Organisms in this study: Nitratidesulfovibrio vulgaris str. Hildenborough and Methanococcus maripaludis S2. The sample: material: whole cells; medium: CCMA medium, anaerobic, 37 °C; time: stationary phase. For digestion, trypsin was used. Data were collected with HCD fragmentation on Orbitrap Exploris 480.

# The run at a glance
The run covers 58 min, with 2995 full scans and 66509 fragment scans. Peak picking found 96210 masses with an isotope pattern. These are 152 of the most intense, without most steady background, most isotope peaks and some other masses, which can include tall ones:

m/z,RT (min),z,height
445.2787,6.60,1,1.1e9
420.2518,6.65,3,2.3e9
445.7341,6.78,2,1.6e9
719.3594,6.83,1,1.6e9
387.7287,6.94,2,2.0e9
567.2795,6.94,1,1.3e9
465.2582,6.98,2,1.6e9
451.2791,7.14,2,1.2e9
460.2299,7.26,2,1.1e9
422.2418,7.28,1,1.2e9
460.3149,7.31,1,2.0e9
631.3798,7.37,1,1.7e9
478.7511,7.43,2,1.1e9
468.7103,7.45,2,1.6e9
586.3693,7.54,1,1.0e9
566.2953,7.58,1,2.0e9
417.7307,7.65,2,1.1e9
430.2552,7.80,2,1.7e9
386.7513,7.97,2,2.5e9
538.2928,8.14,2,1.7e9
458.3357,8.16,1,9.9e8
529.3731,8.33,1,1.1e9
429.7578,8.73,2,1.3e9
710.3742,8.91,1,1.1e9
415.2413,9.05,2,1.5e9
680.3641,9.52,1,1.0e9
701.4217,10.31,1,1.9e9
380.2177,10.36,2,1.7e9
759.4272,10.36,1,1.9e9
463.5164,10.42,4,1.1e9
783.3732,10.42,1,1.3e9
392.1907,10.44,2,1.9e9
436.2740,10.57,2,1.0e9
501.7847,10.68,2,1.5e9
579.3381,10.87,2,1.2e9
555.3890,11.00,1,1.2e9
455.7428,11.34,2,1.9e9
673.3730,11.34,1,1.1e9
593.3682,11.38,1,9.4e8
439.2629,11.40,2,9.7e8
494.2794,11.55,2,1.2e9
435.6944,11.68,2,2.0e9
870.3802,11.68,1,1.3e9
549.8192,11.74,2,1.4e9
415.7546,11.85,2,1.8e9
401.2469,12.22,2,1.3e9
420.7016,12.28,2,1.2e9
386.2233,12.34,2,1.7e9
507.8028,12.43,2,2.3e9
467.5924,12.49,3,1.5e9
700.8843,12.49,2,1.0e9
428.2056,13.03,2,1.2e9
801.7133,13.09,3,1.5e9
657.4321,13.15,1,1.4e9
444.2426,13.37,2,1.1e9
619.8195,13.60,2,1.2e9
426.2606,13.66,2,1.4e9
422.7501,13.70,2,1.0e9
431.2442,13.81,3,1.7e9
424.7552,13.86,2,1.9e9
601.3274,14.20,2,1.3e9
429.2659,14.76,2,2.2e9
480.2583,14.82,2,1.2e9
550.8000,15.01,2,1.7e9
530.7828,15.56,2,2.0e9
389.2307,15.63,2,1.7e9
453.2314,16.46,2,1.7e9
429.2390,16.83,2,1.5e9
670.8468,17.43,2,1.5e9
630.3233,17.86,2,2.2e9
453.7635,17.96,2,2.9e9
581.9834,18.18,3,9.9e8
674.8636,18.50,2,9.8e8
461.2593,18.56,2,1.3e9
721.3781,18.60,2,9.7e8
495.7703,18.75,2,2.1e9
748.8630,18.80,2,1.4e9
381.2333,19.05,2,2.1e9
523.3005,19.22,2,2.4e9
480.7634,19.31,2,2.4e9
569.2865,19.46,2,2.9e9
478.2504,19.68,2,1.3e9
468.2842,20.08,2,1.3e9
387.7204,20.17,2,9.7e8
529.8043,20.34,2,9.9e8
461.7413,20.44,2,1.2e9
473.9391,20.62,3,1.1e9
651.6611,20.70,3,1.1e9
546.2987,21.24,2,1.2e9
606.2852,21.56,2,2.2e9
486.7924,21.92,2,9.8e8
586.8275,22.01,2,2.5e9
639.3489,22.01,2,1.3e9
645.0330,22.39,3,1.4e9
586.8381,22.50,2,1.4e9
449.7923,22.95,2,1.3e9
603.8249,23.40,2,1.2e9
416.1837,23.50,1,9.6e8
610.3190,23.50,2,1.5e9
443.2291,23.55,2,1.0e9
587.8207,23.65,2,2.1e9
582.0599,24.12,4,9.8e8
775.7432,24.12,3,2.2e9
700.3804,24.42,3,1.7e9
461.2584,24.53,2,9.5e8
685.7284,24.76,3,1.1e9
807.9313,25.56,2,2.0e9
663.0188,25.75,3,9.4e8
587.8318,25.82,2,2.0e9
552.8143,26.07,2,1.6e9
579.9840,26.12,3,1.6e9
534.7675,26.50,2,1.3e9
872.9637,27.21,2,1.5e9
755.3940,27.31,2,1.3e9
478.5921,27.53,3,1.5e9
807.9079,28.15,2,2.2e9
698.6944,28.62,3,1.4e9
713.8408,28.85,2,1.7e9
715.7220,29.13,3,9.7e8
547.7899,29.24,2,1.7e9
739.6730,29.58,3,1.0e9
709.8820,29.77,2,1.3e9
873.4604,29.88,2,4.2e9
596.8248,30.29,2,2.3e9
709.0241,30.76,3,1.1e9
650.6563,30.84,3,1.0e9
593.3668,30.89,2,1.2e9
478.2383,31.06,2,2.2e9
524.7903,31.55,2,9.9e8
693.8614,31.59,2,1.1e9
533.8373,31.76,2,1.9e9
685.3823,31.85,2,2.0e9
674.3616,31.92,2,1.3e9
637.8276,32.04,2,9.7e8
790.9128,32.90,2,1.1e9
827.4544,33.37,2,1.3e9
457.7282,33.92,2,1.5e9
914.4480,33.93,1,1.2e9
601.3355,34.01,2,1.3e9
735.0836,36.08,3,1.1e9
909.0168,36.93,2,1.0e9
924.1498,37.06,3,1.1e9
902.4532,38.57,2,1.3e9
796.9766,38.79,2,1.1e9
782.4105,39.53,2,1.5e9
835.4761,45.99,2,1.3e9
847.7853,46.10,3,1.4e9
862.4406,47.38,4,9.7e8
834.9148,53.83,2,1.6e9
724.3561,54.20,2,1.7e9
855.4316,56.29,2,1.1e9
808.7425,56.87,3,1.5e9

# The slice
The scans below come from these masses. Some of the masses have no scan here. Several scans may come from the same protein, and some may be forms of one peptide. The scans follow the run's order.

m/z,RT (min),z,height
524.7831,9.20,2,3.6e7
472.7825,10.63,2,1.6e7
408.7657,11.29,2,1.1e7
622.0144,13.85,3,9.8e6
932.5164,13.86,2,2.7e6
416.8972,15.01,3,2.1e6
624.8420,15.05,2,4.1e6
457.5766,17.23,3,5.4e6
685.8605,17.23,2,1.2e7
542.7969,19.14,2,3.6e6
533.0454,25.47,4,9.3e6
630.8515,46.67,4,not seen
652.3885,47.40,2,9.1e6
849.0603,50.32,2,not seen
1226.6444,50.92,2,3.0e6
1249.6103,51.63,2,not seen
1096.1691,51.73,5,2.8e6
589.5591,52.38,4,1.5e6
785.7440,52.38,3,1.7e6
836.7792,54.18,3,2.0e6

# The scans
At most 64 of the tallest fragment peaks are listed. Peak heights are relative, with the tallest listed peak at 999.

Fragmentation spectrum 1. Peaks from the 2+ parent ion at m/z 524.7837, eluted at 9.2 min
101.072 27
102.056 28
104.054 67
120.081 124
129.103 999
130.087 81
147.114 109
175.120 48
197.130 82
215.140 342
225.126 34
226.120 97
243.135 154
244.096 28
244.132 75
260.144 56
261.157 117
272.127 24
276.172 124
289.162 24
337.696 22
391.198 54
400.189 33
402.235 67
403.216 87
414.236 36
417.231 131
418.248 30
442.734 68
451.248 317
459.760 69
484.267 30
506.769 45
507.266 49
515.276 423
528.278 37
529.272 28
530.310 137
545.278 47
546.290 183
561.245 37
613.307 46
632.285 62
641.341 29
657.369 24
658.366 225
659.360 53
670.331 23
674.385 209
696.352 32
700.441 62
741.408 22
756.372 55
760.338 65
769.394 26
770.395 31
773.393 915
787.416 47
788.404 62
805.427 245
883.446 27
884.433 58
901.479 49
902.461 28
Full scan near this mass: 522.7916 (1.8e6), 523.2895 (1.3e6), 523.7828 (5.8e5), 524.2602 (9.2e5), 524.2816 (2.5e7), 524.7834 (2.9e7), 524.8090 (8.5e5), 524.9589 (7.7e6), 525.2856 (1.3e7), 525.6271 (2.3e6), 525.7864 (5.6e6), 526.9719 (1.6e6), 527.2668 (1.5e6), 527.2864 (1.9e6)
Rank 1: FKDQIQNR
Probability correct: 0.95
Fragment ions: 175.120 y1, 289.162 y2, 530.310 y4, 658.366 y5, 773.393 y6, 451.248 y7^2, 276.172 b2, 391.198 b3, 641.341 y5-NH3, 756.372 y6-NH3, 442.734 y7-NH3^2, 101.072 immonium Q, 120.081 immonium F
Another precursor seems to contribute: RM[Oxidation]AEGAQLAVKPSAK/3 at m/z 524.96, with 147.114 y1, 402.235 y4, 561.245 b5, 632.285 b6, 700.441 y7

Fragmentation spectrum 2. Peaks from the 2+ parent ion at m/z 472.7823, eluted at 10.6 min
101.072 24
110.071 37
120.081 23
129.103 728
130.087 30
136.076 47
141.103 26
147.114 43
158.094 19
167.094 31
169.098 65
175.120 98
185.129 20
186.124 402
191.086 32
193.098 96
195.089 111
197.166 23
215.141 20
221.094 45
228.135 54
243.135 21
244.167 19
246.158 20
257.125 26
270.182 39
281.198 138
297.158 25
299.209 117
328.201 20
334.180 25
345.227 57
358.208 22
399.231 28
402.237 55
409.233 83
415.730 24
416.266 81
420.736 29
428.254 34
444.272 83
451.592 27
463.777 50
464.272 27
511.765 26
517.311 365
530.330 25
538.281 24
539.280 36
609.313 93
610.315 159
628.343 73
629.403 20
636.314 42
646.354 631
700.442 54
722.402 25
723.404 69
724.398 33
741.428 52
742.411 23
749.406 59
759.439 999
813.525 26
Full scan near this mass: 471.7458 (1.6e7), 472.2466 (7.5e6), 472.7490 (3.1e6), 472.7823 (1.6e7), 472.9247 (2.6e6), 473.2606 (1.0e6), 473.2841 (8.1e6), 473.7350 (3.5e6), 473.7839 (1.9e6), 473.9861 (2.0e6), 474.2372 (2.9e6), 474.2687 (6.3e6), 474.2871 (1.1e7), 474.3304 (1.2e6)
Rank 1: GKLETAGLR
Probability correct: 0.99
Fragment ions: 175.120 y1, 345.227 y3, 416.266 y4, 517.311 y5, 646.354 y6, 759.439 y7, 444.272 y8^2, 186.124 b2, 299.209 b3, 428.254 b4, 158.094 y1-NH3, 328.201 y3-NH3, 628.343 y6-H2O, 741.428 y7-H2O, 742.411 y7-NH3, 169.098 b2-NH3, 281.198 b3-H2O, 463.777 p-H2O^2, 464.272 p-NH3^2, 215.141 LE-CO internal, 243.135 LE internal
Another precursor seems to contribute: M[Oxidation]AEGAQLAVKPSAK/3 at m/z 472.92, with 147.114 y1, 402.237 y4, 530.330 y5, 629.403 y6, 700.442 y7, 813.525 y8

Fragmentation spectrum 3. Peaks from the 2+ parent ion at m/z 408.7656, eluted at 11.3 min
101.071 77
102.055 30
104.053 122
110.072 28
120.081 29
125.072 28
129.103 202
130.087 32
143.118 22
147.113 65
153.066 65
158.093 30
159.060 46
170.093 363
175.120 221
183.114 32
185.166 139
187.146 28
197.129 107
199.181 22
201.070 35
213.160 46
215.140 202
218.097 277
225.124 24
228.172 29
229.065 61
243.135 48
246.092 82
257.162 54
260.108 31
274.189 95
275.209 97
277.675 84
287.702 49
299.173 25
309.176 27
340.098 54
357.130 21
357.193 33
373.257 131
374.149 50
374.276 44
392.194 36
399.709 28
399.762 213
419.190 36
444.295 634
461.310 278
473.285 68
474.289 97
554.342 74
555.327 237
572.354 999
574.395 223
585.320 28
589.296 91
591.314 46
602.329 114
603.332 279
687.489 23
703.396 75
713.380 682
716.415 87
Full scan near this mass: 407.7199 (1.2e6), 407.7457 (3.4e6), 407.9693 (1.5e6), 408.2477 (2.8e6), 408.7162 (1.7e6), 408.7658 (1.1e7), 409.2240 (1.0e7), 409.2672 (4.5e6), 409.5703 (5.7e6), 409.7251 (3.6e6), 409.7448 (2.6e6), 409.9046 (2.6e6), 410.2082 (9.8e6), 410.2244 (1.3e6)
Rank 1: ELLSVKK
Probability correct: 0.99
Fragment ions: 147.113 y1, 275.209 y2, 374.276 y3, 461.310 y4, 574.395 y5, 287.702 y5^2, 243.135 b2, 129.103 y1-H2O, 130.087 y1-NH3, 225.124 b2-H2O, 102.055 a1, 215.140 a2, 399.762 p-H2O^2
Another precursor seems to contribute: NMQAVVR/2 at m/z 409.22, with 175.120 y1, 246.092 b2, 274.189 y2, 373.257 y3, 374.149 b3, 444.295 y4, 572.354 y5, 703.396 y6

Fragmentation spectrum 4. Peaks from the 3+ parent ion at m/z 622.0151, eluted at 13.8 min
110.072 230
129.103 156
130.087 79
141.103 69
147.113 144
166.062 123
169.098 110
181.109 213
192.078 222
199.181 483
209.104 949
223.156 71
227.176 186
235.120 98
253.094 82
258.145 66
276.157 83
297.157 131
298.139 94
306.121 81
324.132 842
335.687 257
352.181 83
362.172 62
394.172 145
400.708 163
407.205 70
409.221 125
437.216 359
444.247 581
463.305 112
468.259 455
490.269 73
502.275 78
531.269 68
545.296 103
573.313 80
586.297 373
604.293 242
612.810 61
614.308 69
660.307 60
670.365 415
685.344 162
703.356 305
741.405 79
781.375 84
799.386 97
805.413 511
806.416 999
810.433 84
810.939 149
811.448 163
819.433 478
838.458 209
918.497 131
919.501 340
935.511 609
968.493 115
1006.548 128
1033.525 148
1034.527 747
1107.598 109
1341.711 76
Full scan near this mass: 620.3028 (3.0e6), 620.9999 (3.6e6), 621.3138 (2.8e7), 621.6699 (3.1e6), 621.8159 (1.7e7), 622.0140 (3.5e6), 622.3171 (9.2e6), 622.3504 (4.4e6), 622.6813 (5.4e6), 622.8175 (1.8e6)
Rank 1: ILPAQPHTAPPAPAQAQR
Probability correct: 0.99
Fragment ions: 502.275 y4, 573.313 y5, 670.365 y6, 335.687 y6^2, 741.405 y7, 838.458 y8, 935.511 y9, 468.259 y9^2, 1006.548 y10, 1107.598 y11, 1341.711 y13, 819.433 y16^2, 227.176 b2, 545.296 y11-H2O^2, 810.433 y16-H2O^2, 199.181 a2, 297.157 PAQ internal, 407.205 PHTA internal, 531.269 PAQPH internal, 110.072 immonium H, 810.939 y16-H2O^2 M+1, 811.448 y16-H2O^2 M+2
Another precursor seems to contribute: AHDLPYTPAEK/2 at m/z 621.31, with 147.113 y1, 209.104 b2, 276.157 y2, 324.132 b3, 437.216 b4, 444.247 y4, 805.413 y7, 918.497 y8, 1033.525 y9

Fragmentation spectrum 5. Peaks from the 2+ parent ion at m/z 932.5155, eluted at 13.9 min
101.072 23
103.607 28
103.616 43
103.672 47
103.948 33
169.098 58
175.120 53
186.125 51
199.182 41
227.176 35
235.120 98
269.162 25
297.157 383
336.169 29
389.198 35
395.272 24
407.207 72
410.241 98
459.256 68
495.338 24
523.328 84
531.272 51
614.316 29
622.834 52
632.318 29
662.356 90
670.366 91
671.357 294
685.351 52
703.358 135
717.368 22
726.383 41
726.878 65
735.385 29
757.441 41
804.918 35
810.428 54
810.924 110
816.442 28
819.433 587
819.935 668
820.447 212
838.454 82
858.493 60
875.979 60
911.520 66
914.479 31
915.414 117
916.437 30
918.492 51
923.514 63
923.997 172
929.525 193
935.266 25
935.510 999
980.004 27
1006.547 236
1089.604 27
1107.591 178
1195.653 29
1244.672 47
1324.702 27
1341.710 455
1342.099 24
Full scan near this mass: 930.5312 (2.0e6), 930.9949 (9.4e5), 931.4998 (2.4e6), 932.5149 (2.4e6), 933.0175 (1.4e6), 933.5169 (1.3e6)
Same neutral mass as scan 4, in a different charge state and at about the same time. The peaks in common include that scan's b2, y6, y8, y9, y10, y11, y13 and y16^2.
Rank 1: ILPAQPHTAPPAPAQAQR
Probability correct: 0.99
Fragment ions: 175.120 y1, 670.366 y6, 838.454 y8, 935.510 y9, 1006.547 y10, 1107.591 y11, 1244.672 y12, 622.834 y12^2, 1341.710 y13, 671.357 y13^2, 735.385 y14^2, 819.433 y16^2, 875.979 y17^2, 227.176 b2, 395.272 b4, 523.328 b5, 757.441 b7, 858.493 b8, 929.525 b9, 918.492 y9-NH3, 1089.604 y11-H2O, 614.316 y12-NH3^2, 1324.702 y13-NH3, 662.356 y13-H2O^2, 726.383 y14-H2O^2, 726.878 y14-NH3^2, 810.428 y16-H2O^2, 810.924 y16-NH3^2, 911.520 b9-H2O, 199.182 a2, 923.514 p-H2O^2, 923.997 p-NH3^2, 169.098 PA internal, 235.120 PH internal, 297.157 PAQ internal, 336.169 PHT internal, 407.207 PHTA internal, 410.241 LPAQ internal, 531.272 PAQPH internal, 632.318 PAQPHT internal, 101.072 immonium Q, 819.935 y16^2 M+1

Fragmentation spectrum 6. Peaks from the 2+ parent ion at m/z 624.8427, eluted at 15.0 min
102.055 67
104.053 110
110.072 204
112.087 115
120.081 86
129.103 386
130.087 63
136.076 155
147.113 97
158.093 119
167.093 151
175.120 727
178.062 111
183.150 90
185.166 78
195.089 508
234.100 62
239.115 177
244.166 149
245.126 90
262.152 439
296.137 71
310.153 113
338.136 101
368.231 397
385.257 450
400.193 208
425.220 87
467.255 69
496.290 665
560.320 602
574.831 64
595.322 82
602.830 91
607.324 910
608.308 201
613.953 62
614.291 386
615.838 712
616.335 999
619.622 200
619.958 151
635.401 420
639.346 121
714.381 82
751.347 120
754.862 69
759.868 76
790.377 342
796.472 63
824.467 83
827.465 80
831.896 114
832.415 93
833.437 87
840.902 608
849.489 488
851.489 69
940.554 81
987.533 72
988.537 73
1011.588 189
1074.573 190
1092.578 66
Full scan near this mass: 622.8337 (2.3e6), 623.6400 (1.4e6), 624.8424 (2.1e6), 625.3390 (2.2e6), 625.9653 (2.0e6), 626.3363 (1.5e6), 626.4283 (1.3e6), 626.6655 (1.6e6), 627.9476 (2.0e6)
Rank 1: ENRPITIYSR
Probability correct: 0.99
Fragment ions: 175.120 y1, 262.152 y2, 425.220 y3, 639.346 y5, 849.489 y7, 560.320 y9^2, 400.193 b3, 824.467 b7, 987.533 b8, 1074.573 b9, 158.093 y1-NH3, 245.126 y2-NH3, 102.055 a1, 796.472 a7, 615.838 p-H2O^2, 616.335 p-NH3^2, 112.087 immonium R-NH3, 136.076 immonium Y, 988.537 b8 M+1

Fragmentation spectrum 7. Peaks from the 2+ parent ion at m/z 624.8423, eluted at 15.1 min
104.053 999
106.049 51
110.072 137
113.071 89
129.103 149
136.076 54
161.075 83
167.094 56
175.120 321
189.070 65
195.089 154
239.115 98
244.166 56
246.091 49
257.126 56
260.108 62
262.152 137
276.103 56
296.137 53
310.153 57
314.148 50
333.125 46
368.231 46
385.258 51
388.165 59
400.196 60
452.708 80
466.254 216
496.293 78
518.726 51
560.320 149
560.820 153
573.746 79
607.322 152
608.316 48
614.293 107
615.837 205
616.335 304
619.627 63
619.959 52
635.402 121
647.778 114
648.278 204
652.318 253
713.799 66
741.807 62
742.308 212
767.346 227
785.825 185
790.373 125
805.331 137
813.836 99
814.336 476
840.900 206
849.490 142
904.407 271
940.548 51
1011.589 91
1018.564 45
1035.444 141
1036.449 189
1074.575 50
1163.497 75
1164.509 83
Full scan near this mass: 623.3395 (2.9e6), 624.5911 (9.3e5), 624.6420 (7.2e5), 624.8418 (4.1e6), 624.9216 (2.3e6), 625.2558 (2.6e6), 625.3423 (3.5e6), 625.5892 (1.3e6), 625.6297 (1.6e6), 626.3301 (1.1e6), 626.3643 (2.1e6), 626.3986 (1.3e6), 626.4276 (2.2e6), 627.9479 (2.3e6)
The same precursor as scan 6 and at about the same time. Recurring here: that scan's b3, b9, y1, y2, y7 and y9^2.
Rank 1: ENRPITIYSR
Probability correct: 0.90
Fragment ions: 175.120 y1, 262.152 y2, 849.490 y7, 560.320 y9^2, 400.196 b3, 1074.575 b9, 615.837 p-H2O^2, 616.335 p-NH3^2, 136.076 immonium Y, 560.820 y9^2 M+1
Another precursor seems to contribute: GGMGSGMMQMHDGEGPHR/3 at m/z 624.59, with 246.091 b3, 466.254 y4, 652.318 y6, 767.346 y7, 904.407 y8, 1035.444 y9

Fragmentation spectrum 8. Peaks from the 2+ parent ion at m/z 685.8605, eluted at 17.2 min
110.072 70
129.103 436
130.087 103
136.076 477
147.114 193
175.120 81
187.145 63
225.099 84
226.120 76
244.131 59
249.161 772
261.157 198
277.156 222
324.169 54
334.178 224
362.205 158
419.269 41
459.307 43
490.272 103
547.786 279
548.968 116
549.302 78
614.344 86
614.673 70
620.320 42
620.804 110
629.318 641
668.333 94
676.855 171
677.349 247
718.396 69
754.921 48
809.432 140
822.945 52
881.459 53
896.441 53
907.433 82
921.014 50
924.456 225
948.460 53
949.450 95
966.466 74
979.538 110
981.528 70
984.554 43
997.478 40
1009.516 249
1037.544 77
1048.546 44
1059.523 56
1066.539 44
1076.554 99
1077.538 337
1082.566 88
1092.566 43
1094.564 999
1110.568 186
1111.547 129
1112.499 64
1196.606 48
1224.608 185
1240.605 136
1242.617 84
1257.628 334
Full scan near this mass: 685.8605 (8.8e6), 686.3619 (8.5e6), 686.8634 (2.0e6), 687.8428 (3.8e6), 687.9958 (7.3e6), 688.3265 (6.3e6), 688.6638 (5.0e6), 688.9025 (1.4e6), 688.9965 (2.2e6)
Rank 1: IYGIDRYQTNK
Probability correct: 0.99
Fragment ions: 147.114 y1, 261.157 y2, 362.205 y3, 809.432 y6, 924.456 y7, 1037.544 y8, 1094.564 y9, 547.786 y9^2, 1257.628 y10, 629.318 y10^2, 277.156 b2, 334.178 b3, 718.396 b6, 881.459 b7, 1009.516 b8, 1110.568 b9, 1224.608 b10, 129.103 y1-H2O, 130.087 y1-NH3, 244.131 y2-NH3, 907.433 y7-NH3, 1076.554 y9-H2O, 1077.538 y9-NH3, 1240.605 y10-NH3, 620.804 y10-NH3^2, 249.161 a2, 1082.566 a9, 1196.606 a10, 676.855 p-H2O^2, 677.349 p-NH3^2, 136.076 immonium Y

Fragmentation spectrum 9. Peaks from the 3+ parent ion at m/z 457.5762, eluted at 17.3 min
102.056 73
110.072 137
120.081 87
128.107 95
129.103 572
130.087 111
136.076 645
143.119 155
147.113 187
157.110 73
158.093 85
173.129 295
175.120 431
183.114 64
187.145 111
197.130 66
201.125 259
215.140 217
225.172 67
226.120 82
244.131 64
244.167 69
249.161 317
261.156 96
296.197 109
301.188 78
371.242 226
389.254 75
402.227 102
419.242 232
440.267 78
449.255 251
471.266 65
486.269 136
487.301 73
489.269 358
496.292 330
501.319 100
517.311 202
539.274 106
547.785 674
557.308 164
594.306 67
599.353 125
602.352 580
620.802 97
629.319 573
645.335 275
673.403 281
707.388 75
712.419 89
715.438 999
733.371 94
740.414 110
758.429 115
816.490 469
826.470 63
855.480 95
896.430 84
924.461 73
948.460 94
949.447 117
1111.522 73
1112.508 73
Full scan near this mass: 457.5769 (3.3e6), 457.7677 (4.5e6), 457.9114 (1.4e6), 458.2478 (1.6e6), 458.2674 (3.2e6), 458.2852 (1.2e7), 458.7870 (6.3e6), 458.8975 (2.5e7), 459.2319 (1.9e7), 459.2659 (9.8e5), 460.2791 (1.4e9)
The same neutral mass as scan 8, at another charge and at about the same time. Recurring here: that scan's y1, y2, y7, y9^2 and y10^2.
Rank 1: IYGIDRYQTNK
Probability correct: 0.99
Fragment ions: 147.113 y1, 261.156 y2, 924.461 y7, 547.785 y9^2, 629.319 y10^2, 129.103 y1-H2O, 130.087 y1-NH3, 244.131 y2-NH3, 539.274 y9-NH3^2, 620.802 y10-NH3^2, 249.161 a2, 136.076 immonium Y
Another precursor seems to contribute: VTLISTGPK/2 at m/z 458.28, with 201.125 b2, 244.167 y2, 301.188 y3, 489.269 y5, 602.352 y6, 715.438 y7, 816.490 y8

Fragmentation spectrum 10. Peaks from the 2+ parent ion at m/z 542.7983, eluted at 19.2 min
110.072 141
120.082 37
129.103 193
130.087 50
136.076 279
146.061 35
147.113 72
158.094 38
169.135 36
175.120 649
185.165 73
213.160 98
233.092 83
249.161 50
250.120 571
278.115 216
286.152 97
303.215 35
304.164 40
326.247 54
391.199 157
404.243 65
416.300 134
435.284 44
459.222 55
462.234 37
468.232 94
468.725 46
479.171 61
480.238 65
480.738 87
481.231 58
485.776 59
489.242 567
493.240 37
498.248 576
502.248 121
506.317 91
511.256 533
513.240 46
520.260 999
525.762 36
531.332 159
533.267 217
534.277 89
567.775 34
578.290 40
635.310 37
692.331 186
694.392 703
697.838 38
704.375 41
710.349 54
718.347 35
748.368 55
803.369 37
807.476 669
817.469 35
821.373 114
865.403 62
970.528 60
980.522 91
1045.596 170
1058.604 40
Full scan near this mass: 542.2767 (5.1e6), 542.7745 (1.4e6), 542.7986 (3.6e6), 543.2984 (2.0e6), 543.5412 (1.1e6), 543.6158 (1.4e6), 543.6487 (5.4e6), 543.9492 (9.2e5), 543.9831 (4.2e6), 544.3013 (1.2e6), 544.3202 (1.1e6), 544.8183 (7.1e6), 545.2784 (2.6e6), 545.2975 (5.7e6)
Rank 1: NYLYDIKR
Probability correct: 0.99
Fragment ions: 175.120 y1, 303.215 y2, 416.300 y3, 531.332 y4, 694.392 y5, 807.476 y6, 404.243 y6^2, 485.776 y7^2, 278.115 b2, 391.199 b3, 158.094 y1-NH3, 250.120 a2, 534.277 p-NH3^2, 136.076 immonium Y

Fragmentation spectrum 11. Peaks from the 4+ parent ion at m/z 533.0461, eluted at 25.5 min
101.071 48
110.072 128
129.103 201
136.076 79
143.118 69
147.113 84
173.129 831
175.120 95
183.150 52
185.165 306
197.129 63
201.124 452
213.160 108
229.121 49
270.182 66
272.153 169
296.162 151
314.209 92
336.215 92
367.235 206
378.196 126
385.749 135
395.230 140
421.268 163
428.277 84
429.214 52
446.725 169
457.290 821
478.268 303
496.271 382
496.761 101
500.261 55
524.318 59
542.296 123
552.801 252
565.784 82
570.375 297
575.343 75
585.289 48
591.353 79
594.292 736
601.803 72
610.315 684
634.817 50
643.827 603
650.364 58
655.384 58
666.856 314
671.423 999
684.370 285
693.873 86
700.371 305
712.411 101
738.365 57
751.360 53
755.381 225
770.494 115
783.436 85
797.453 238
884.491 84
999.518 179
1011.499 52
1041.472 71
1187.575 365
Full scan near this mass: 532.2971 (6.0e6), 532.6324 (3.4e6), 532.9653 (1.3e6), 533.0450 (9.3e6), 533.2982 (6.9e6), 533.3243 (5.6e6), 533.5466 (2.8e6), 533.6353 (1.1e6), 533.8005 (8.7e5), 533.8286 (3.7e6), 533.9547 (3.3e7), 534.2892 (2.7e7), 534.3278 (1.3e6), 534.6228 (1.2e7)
Rank 1: AALKGDAGLLDIVHPDDRPR
Probability correct: 0.90
Fragment ions: 175.120 y1, 428.277 y3, 272.153 y4^2, 755.381 y6, 378.196 y6^2, 446.725 y7^2, 552.801 y9^2, 610.315 y10^2, 666.856 y11^2, 684.370 b8, 797.453 b9, 601.803 y10-NH3^2, 367.235 b4-NH3, 110.072 immonium H
Another precursor seems to contribute: TVIVGMDTAHSVLEK/3 at m/z 533.96, with 147.113 y1, 201.124 b2, 314.209 b3, 575.343 y5, 783.436 y7, 884.491 y8, 999.518 y9, 1187.575 y11

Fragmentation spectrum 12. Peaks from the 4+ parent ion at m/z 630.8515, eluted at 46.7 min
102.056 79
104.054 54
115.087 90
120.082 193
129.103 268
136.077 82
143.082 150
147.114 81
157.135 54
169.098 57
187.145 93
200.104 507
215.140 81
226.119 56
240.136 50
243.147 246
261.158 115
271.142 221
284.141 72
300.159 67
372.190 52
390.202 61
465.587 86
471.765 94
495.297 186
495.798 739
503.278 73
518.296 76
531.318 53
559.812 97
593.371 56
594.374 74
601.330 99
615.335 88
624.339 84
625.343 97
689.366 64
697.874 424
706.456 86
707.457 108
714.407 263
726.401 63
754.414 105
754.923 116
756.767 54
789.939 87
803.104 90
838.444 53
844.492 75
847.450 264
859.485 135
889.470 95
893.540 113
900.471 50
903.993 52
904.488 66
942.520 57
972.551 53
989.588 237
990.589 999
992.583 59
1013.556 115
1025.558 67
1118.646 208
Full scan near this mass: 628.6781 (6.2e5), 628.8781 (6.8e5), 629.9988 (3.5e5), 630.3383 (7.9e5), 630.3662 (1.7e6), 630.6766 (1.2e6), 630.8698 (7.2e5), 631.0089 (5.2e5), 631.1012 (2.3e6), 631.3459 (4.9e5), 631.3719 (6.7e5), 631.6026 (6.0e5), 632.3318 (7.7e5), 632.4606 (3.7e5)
Rank 1: LTEKELIDALFEMKDILKENK
Probability correct: 0.99
Fragment ions: 147.114 y1, 261.158 y2, 390.202 y3, 518.296 y4, 859.485 y7, 1118.646 y9, 559.812 y9^2, 624.339 y10^2, 697.874 y11^2, 465.587 y11^3, 754.414 y12^2, 503.278 y12^3, 789.939 y13^2, 847.450 y14^2, 903.993 y15^2, 726.401 y18^3, 803.104 y20^3, 215.140 b2, 601.330 b5, 714.407 b6, 942.520 b8, 471.765 b8^2, 1013.556 b9, 129.103 y1-H2O, 243.147 y2-H2O, 372.190 y3-H2O, 615.335 y10-H2O^2, 689.366 y11-NH3^2, 838.444 y14-H2O^2, 187.145 a2, 300.159 IDA internal, 102.056 immonium E, 104.054 immonium M, 120.082 immonium F, 904.488 y15^2 M+1
Another precursor seems to contribute: AAGAPWLSVFLK/2 at m/z 630.37, with 143.082 b2, 200.104 b3, 271.142 b4, 593.371 y5, 706.456 y6, 989.588 y8

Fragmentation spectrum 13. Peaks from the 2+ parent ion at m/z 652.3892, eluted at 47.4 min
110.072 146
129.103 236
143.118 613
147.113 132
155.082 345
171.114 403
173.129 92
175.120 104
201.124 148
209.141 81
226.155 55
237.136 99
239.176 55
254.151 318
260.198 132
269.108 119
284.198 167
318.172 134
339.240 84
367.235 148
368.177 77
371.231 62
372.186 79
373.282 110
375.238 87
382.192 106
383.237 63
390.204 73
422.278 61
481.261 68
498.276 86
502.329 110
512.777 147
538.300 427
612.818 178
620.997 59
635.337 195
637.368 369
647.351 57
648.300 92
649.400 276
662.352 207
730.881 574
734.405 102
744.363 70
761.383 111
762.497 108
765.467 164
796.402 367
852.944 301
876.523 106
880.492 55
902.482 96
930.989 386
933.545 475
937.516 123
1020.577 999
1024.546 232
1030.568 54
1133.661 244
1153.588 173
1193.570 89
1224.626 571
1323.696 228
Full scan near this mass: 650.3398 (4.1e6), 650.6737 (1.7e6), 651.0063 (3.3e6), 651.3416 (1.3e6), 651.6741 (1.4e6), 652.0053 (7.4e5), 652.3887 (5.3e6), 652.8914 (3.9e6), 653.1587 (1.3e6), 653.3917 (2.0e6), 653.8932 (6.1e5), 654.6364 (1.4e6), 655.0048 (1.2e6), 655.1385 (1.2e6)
Rank 1: GLLSGNIFEILK
Probability correct: 0.99
Fragment ions: 147.113 y1, 260.198 y2, 373.282 y3, 502.329 y4, 649.400 y5, 876.523 y7, 933.545 y8, 1020.577 y9, 1133.661 y10, 171.114 b2, 284.198 b3, 371.231 b4, 129.103 y1-H2O, 637.368 b7-H2O, 143.118 a2, 390.204 IFE internal

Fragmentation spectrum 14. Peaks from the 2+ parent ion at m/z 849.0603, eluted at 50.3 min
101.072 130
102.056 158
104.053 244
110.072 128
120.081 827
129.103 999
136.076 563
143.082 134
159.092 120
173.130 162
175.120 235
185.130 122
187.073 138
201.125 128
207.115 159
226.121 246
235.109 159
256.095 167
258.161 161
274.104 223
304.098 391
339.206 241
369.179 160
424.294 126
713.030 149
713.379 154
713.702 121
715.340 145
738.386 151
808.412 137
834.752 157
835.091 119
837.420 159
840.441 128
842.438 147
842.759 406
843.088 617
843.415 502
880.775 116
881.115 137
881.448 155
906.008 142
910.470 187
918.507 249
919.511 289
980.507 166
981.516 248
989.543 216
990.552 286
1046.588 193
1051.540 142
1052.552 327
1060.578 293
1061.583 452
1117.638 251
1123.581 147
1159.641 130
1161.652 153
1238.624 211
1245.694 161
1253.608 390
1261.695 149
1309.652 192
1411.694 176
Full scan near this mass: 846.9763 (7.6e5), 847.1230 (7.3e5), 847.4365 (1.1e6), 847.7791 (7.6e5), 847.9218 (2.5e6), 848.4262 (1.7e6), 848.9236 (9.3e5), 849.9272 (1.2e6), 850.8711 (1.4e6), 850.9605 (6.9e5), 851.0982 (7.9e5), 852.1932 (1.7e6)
Rank 1: unidentified

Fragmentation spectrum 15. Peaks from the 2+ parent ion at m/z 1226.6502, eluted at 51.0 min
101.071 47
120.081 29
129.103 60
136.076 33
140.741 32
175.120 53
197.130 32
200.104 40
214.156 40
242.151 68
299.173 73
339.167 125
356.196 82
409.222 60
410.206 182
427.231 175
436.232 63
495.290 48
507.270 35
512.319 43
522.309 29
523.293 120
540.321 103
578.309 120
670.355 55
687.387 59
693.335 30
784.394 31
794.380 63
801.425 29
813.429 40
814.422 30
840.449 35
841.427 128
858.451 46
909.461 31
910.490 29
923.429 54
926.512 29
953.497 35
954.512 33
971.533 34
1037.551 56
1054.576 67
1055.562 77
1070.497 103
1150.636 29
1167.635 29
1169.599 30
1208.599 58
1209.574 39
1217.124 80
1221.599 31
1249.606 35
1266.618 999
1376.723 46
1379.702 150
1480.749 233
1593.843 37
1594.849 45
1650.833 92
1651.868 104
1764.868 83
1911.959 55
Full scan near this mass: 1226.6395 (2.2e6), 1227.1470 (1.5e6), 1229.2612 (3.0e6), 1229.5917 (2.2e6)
Rank 1: QINALFNGLTIPVFETDAAGGFR via the M+1 peak
Probability correct: 0.99
Fragment ions: 175.120 y1, 436.232 y4, 507.270 y5, 578.309 y6, 693.335 y7, 794.380 y8, 923.429 y9, 1070.497 y10, 1266.618 y12, 1379.702 y13, 1480.749 y14, 1593.843 y15, 1911.959 y18, 242.151 b2, 356.196 b3, 427.231 b4, 540.321 b5, 687.387 b6, 801.425 b7, 858.451 b8, 971.533 b9, 1249.606 y12-NH3, 339.167 b3-NH3, 409.222 b4-H2O, 410.206 b4-NH3, 522.309 b5-H2O, 523.293 b5-NH3, 670.355 b6-NH3, 784.394 b7-NH3, 840.449 b8-H2O, 841.427 b8-NH3, 954.512 b9-NH3, 1054.576 b10-H2O, 1055.562 b10-NH3, 101.071 a1, 214.156 a2, 512.319 a5, 1217.124 p-H2O^2, 197.130 PV internal, 200.104 AAG internal, 299.173 INA internal, 120.081 immonium F, 1594.849 y15 M+1

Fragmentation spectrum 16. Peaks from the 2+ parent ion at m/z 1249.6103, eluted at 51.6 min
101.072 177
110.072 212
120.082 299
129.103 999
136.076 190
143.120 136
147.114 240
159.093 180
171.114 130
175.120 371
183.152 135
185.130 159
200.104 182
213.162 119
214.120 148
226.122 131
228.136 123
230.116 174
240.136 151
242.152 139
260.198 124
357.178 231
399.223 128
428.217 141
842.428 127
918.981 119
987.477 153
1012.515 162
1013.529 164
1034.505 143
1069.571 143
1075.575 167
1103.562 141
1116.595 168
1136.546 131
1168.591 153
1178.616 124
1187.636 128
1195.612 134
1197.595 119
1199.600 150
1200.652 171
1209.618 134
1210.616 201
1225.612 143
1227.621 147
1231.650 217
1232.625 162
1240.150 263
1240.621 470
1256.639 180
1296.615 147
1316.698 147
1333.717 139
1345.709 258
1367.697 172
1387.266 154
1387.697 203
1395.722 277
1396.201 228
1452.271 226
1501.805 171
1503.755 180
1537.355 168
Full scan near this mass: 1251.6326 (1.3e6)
Rank 1: no peptide assigned

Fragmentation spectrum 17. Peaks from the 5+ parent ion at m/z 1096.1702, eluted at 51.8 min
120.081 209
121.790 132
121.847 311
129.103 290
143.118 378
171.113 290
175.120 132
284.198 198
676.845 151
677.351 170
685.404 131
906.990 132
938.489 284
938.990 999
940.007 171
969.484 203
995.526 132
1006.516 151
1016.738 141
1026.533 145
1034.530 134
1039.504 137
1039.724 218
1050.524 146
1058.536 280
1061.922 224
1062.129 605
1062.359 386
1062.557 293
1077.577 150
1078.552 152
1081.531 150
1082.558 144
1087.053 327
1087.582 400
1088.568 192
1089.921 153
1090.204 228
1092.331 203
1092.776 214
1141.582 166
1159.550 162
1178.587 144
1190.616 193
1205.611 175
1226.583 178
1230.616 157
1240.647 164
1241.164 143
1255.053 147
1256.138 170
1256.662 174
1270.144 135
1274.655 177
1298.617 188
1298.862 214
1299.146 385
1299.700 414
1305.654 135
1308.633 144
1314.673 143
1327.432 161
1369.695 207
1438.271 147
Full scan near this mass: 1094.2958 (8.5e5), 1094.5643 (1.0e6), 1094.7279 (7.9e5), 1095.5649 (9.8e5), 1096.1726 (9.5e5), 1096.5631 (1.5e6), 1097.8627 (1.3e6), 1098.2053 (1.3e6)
Rank 1: not identified

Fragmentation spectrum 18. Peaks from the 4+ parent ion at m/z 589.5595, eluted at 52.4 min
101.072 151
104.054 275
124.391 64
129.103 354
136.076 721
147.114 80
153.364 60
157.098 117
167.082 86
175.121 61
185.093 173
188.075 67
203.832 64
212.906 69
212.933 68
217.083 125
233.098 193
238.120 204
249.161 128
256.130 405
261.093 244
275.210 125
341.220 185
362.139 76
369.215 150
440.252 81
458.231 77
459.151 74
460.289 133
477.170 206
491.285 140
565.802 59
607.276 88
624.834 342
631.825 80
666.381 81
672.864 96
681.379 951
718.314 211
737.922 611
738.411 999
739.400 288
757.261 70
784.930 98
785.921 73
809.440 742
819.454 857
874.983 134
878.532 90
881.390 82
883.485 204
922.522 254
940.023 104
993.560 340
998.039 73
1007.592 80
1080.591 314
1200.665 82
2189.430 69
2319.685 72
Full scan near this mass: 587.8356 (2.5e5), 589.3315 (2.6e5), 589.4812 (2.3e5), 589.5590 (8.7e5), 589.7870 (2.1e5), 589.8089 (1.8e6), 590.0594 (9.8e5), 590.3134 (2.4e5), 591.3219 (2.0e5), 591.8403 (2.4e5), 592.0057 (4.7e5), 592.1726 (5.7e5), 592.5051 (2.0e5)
Rank 1: METDLQYLIDRIMEISEKK
Probability correct: 0.99
Fragment ions: 147.114 y1, 275.210 y2, 491.285 y4, 624.834 y10^2, 681.379 y11^2, 737.922 y12^2, 819.454 y13^2, 883.485 y14^2, 940.023 y15^2, 261.093 b2, 362.139 b3, 477.170 b4, 718.314 b6, 129.103 y1-H2O, 672.864 y11-NH3^2, 874.983 y14-NH3^2, 459.151 b4-H2O, 233.098 a2, 217.083 TD internal, 101.072 immonium Q, 104.054 immonium M, 136.076 immonium Y

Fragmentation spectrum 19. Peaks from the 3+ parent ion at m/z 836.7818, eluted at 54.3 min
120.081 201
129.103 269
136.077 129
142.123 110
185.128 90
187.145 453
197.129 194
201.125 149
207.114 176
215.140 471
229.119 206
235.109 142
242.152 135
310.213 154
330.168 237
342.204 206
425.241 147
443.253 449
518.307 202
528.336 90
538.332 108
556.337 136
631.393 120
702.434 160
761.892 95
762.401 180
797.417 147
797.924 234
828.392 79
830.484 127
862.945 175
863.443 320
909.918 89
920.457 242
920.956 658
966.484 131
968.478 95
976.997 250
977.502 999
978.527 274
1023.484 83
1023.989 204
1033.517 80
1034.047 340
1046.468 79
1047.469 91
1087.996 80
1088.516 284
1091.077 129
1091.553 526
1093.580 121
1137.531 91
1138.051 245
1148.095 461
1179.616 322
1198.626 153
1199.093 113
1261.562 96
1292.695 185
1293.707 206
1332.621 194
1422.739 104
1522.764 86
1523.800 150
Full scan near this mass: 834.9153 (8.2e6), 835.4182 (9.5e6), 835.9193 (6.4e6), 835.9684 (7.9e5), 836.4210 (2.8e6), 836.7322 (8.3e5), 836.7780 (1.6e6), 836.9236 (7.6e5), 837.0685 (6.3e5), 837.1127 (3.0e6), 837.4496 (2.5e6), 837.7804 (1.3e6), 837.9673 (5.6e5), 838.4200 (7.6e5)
Rank 1: LTLDILDMATELSDFQALTNRK
Probability correct: 0.99
Fragment ions: 518.307 y4, 631.393 y5, 702.434 y6, 830.484 y7, 1179.616 y10, 1292.695 y11, 1522.764 y13, 761.892 y13^2, 797.417 y14^2, 862.945 y15^2, 920.457 y16^2, 976.997 y17^2, 1033.517 y18^2, 215.140 b2, 443.253 b4, 556.337 b5, 129.103 y1-H2O, 968.478 y17-NH3^2, 197.129 b2-H2O, 310.213 b3-H2O, 425.241 b4-H2O, 538.332 b5-H2O, 1198.626 b11-H2O, 187.145 a2, 330.168 TLD internal, 342.204 LDI internal, 120.081 immonium F, 797.924 y14^2 M+1, 863.443 y15^2 M+1, 1293.707 y11 M+1

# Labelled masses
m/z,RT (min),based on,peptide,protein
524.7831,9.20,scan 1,FKDQIQNR,"Aminoacyl-tRNA synthetase, class II (Q6LZD6)"
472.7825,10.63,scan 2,GKLETAGLR,SPOR domain-containing protein (Q72CN6)
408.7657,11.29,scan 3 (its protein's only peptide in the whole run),ELLSVKK,Uncharacterized protein (Q6M0K8) (rests on one peptide)
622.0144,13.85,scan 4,ILPAQPHTAPPAPAQAQR,SPOR domain-containing protein (Q72CN6)
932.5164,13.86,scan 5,ILPAQPHTAPPAPAQAQR,SPOR domain-containing protein (Q72CN6)
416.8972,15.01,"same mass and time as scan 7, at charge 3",ENRPITIYSR,PAS domain-containing protein (Q72CV1)
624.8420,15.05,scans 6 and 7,ENRPITIYSR,PAS domain-containing protein (Q72CV1)
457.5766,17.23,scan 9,IYGIDRYQTNK,"Aminoacyl-tRNA synthetase, class II (Q6LZD6)"
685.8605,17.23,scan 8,IYGIDRYQTNK,"Aminoacyl-tRNA synthetase, class II (Q6LZD6)"
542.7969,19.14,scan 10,NYLYDIKR,Modulator of DNA gyrase (Q6LX28)
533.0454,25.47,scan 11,AALKGDAGLLDIVHPDDRPR,PAS domain-containing protein (Q72CV1)
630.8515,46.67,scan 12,LTEKELIDALFEMKDILKENK,Modulator of DNA gyrase (Q6LX28)
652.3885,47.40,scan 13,GLLSGNIFEILK,Modulator of DNA gyrase (Q6LX28)
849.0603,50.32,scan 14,unlabelled,-
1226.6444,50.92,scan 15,QINALFNGLTIPVFETDAAGGFR via the M+1 peak,PAS domain-containing protein (Q72CV1)
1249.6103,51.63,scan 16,unlabelled,-
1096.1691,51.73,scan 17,unlabelled,-
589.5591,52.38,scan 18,METDLQYLIDRIMEISEKK,Modulator of DNA gyrase (Q6LX28)
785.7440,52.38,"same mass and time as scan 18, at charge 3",METDLQYLIDRIMEISEKK,Modulator of DNA gyrase (Q6LX28)
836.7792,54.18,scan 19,LTLDILDMATELSDFQALTNRK,PAS domain-containing protein (Q72CV1)

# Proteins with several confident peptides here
- Scans 1, 8 and 9: 2 peptides of Aminoacyl-tRNA synthetase, class II (MMP0693, Q6LZD6, Methanococcus maripaludis). These scans cover residues 98-108 and 114-121 of its 288 residues.
- Scans 2, 4 and 5: 2 peptides of SPOR domain-containing protein (DVU_1247, Q72CN6, Nitratidesulfovibrio vulgaris). These scans cover residues 66-83 and 209-217 of its 273 residues.
- Scans 6, 7, 11, 15 and 19: 4 peptides of PAS domain-containing protein (DVU_1182, Q72CV1, Nitratidesulfovibrio vulgaris). These scans cover residues 28-49, 117-126, 192-214 and 227-246 of its 304 residues.
- Scans 10, 12, 13 and 18: 4 peptides of Modulator of DNA gyrase (MMP1525, Q6LX28, Methanococcus maripaludis). These scans cover residues 1-19, 111-131, 294-301 and 382-393 of its 420 residues.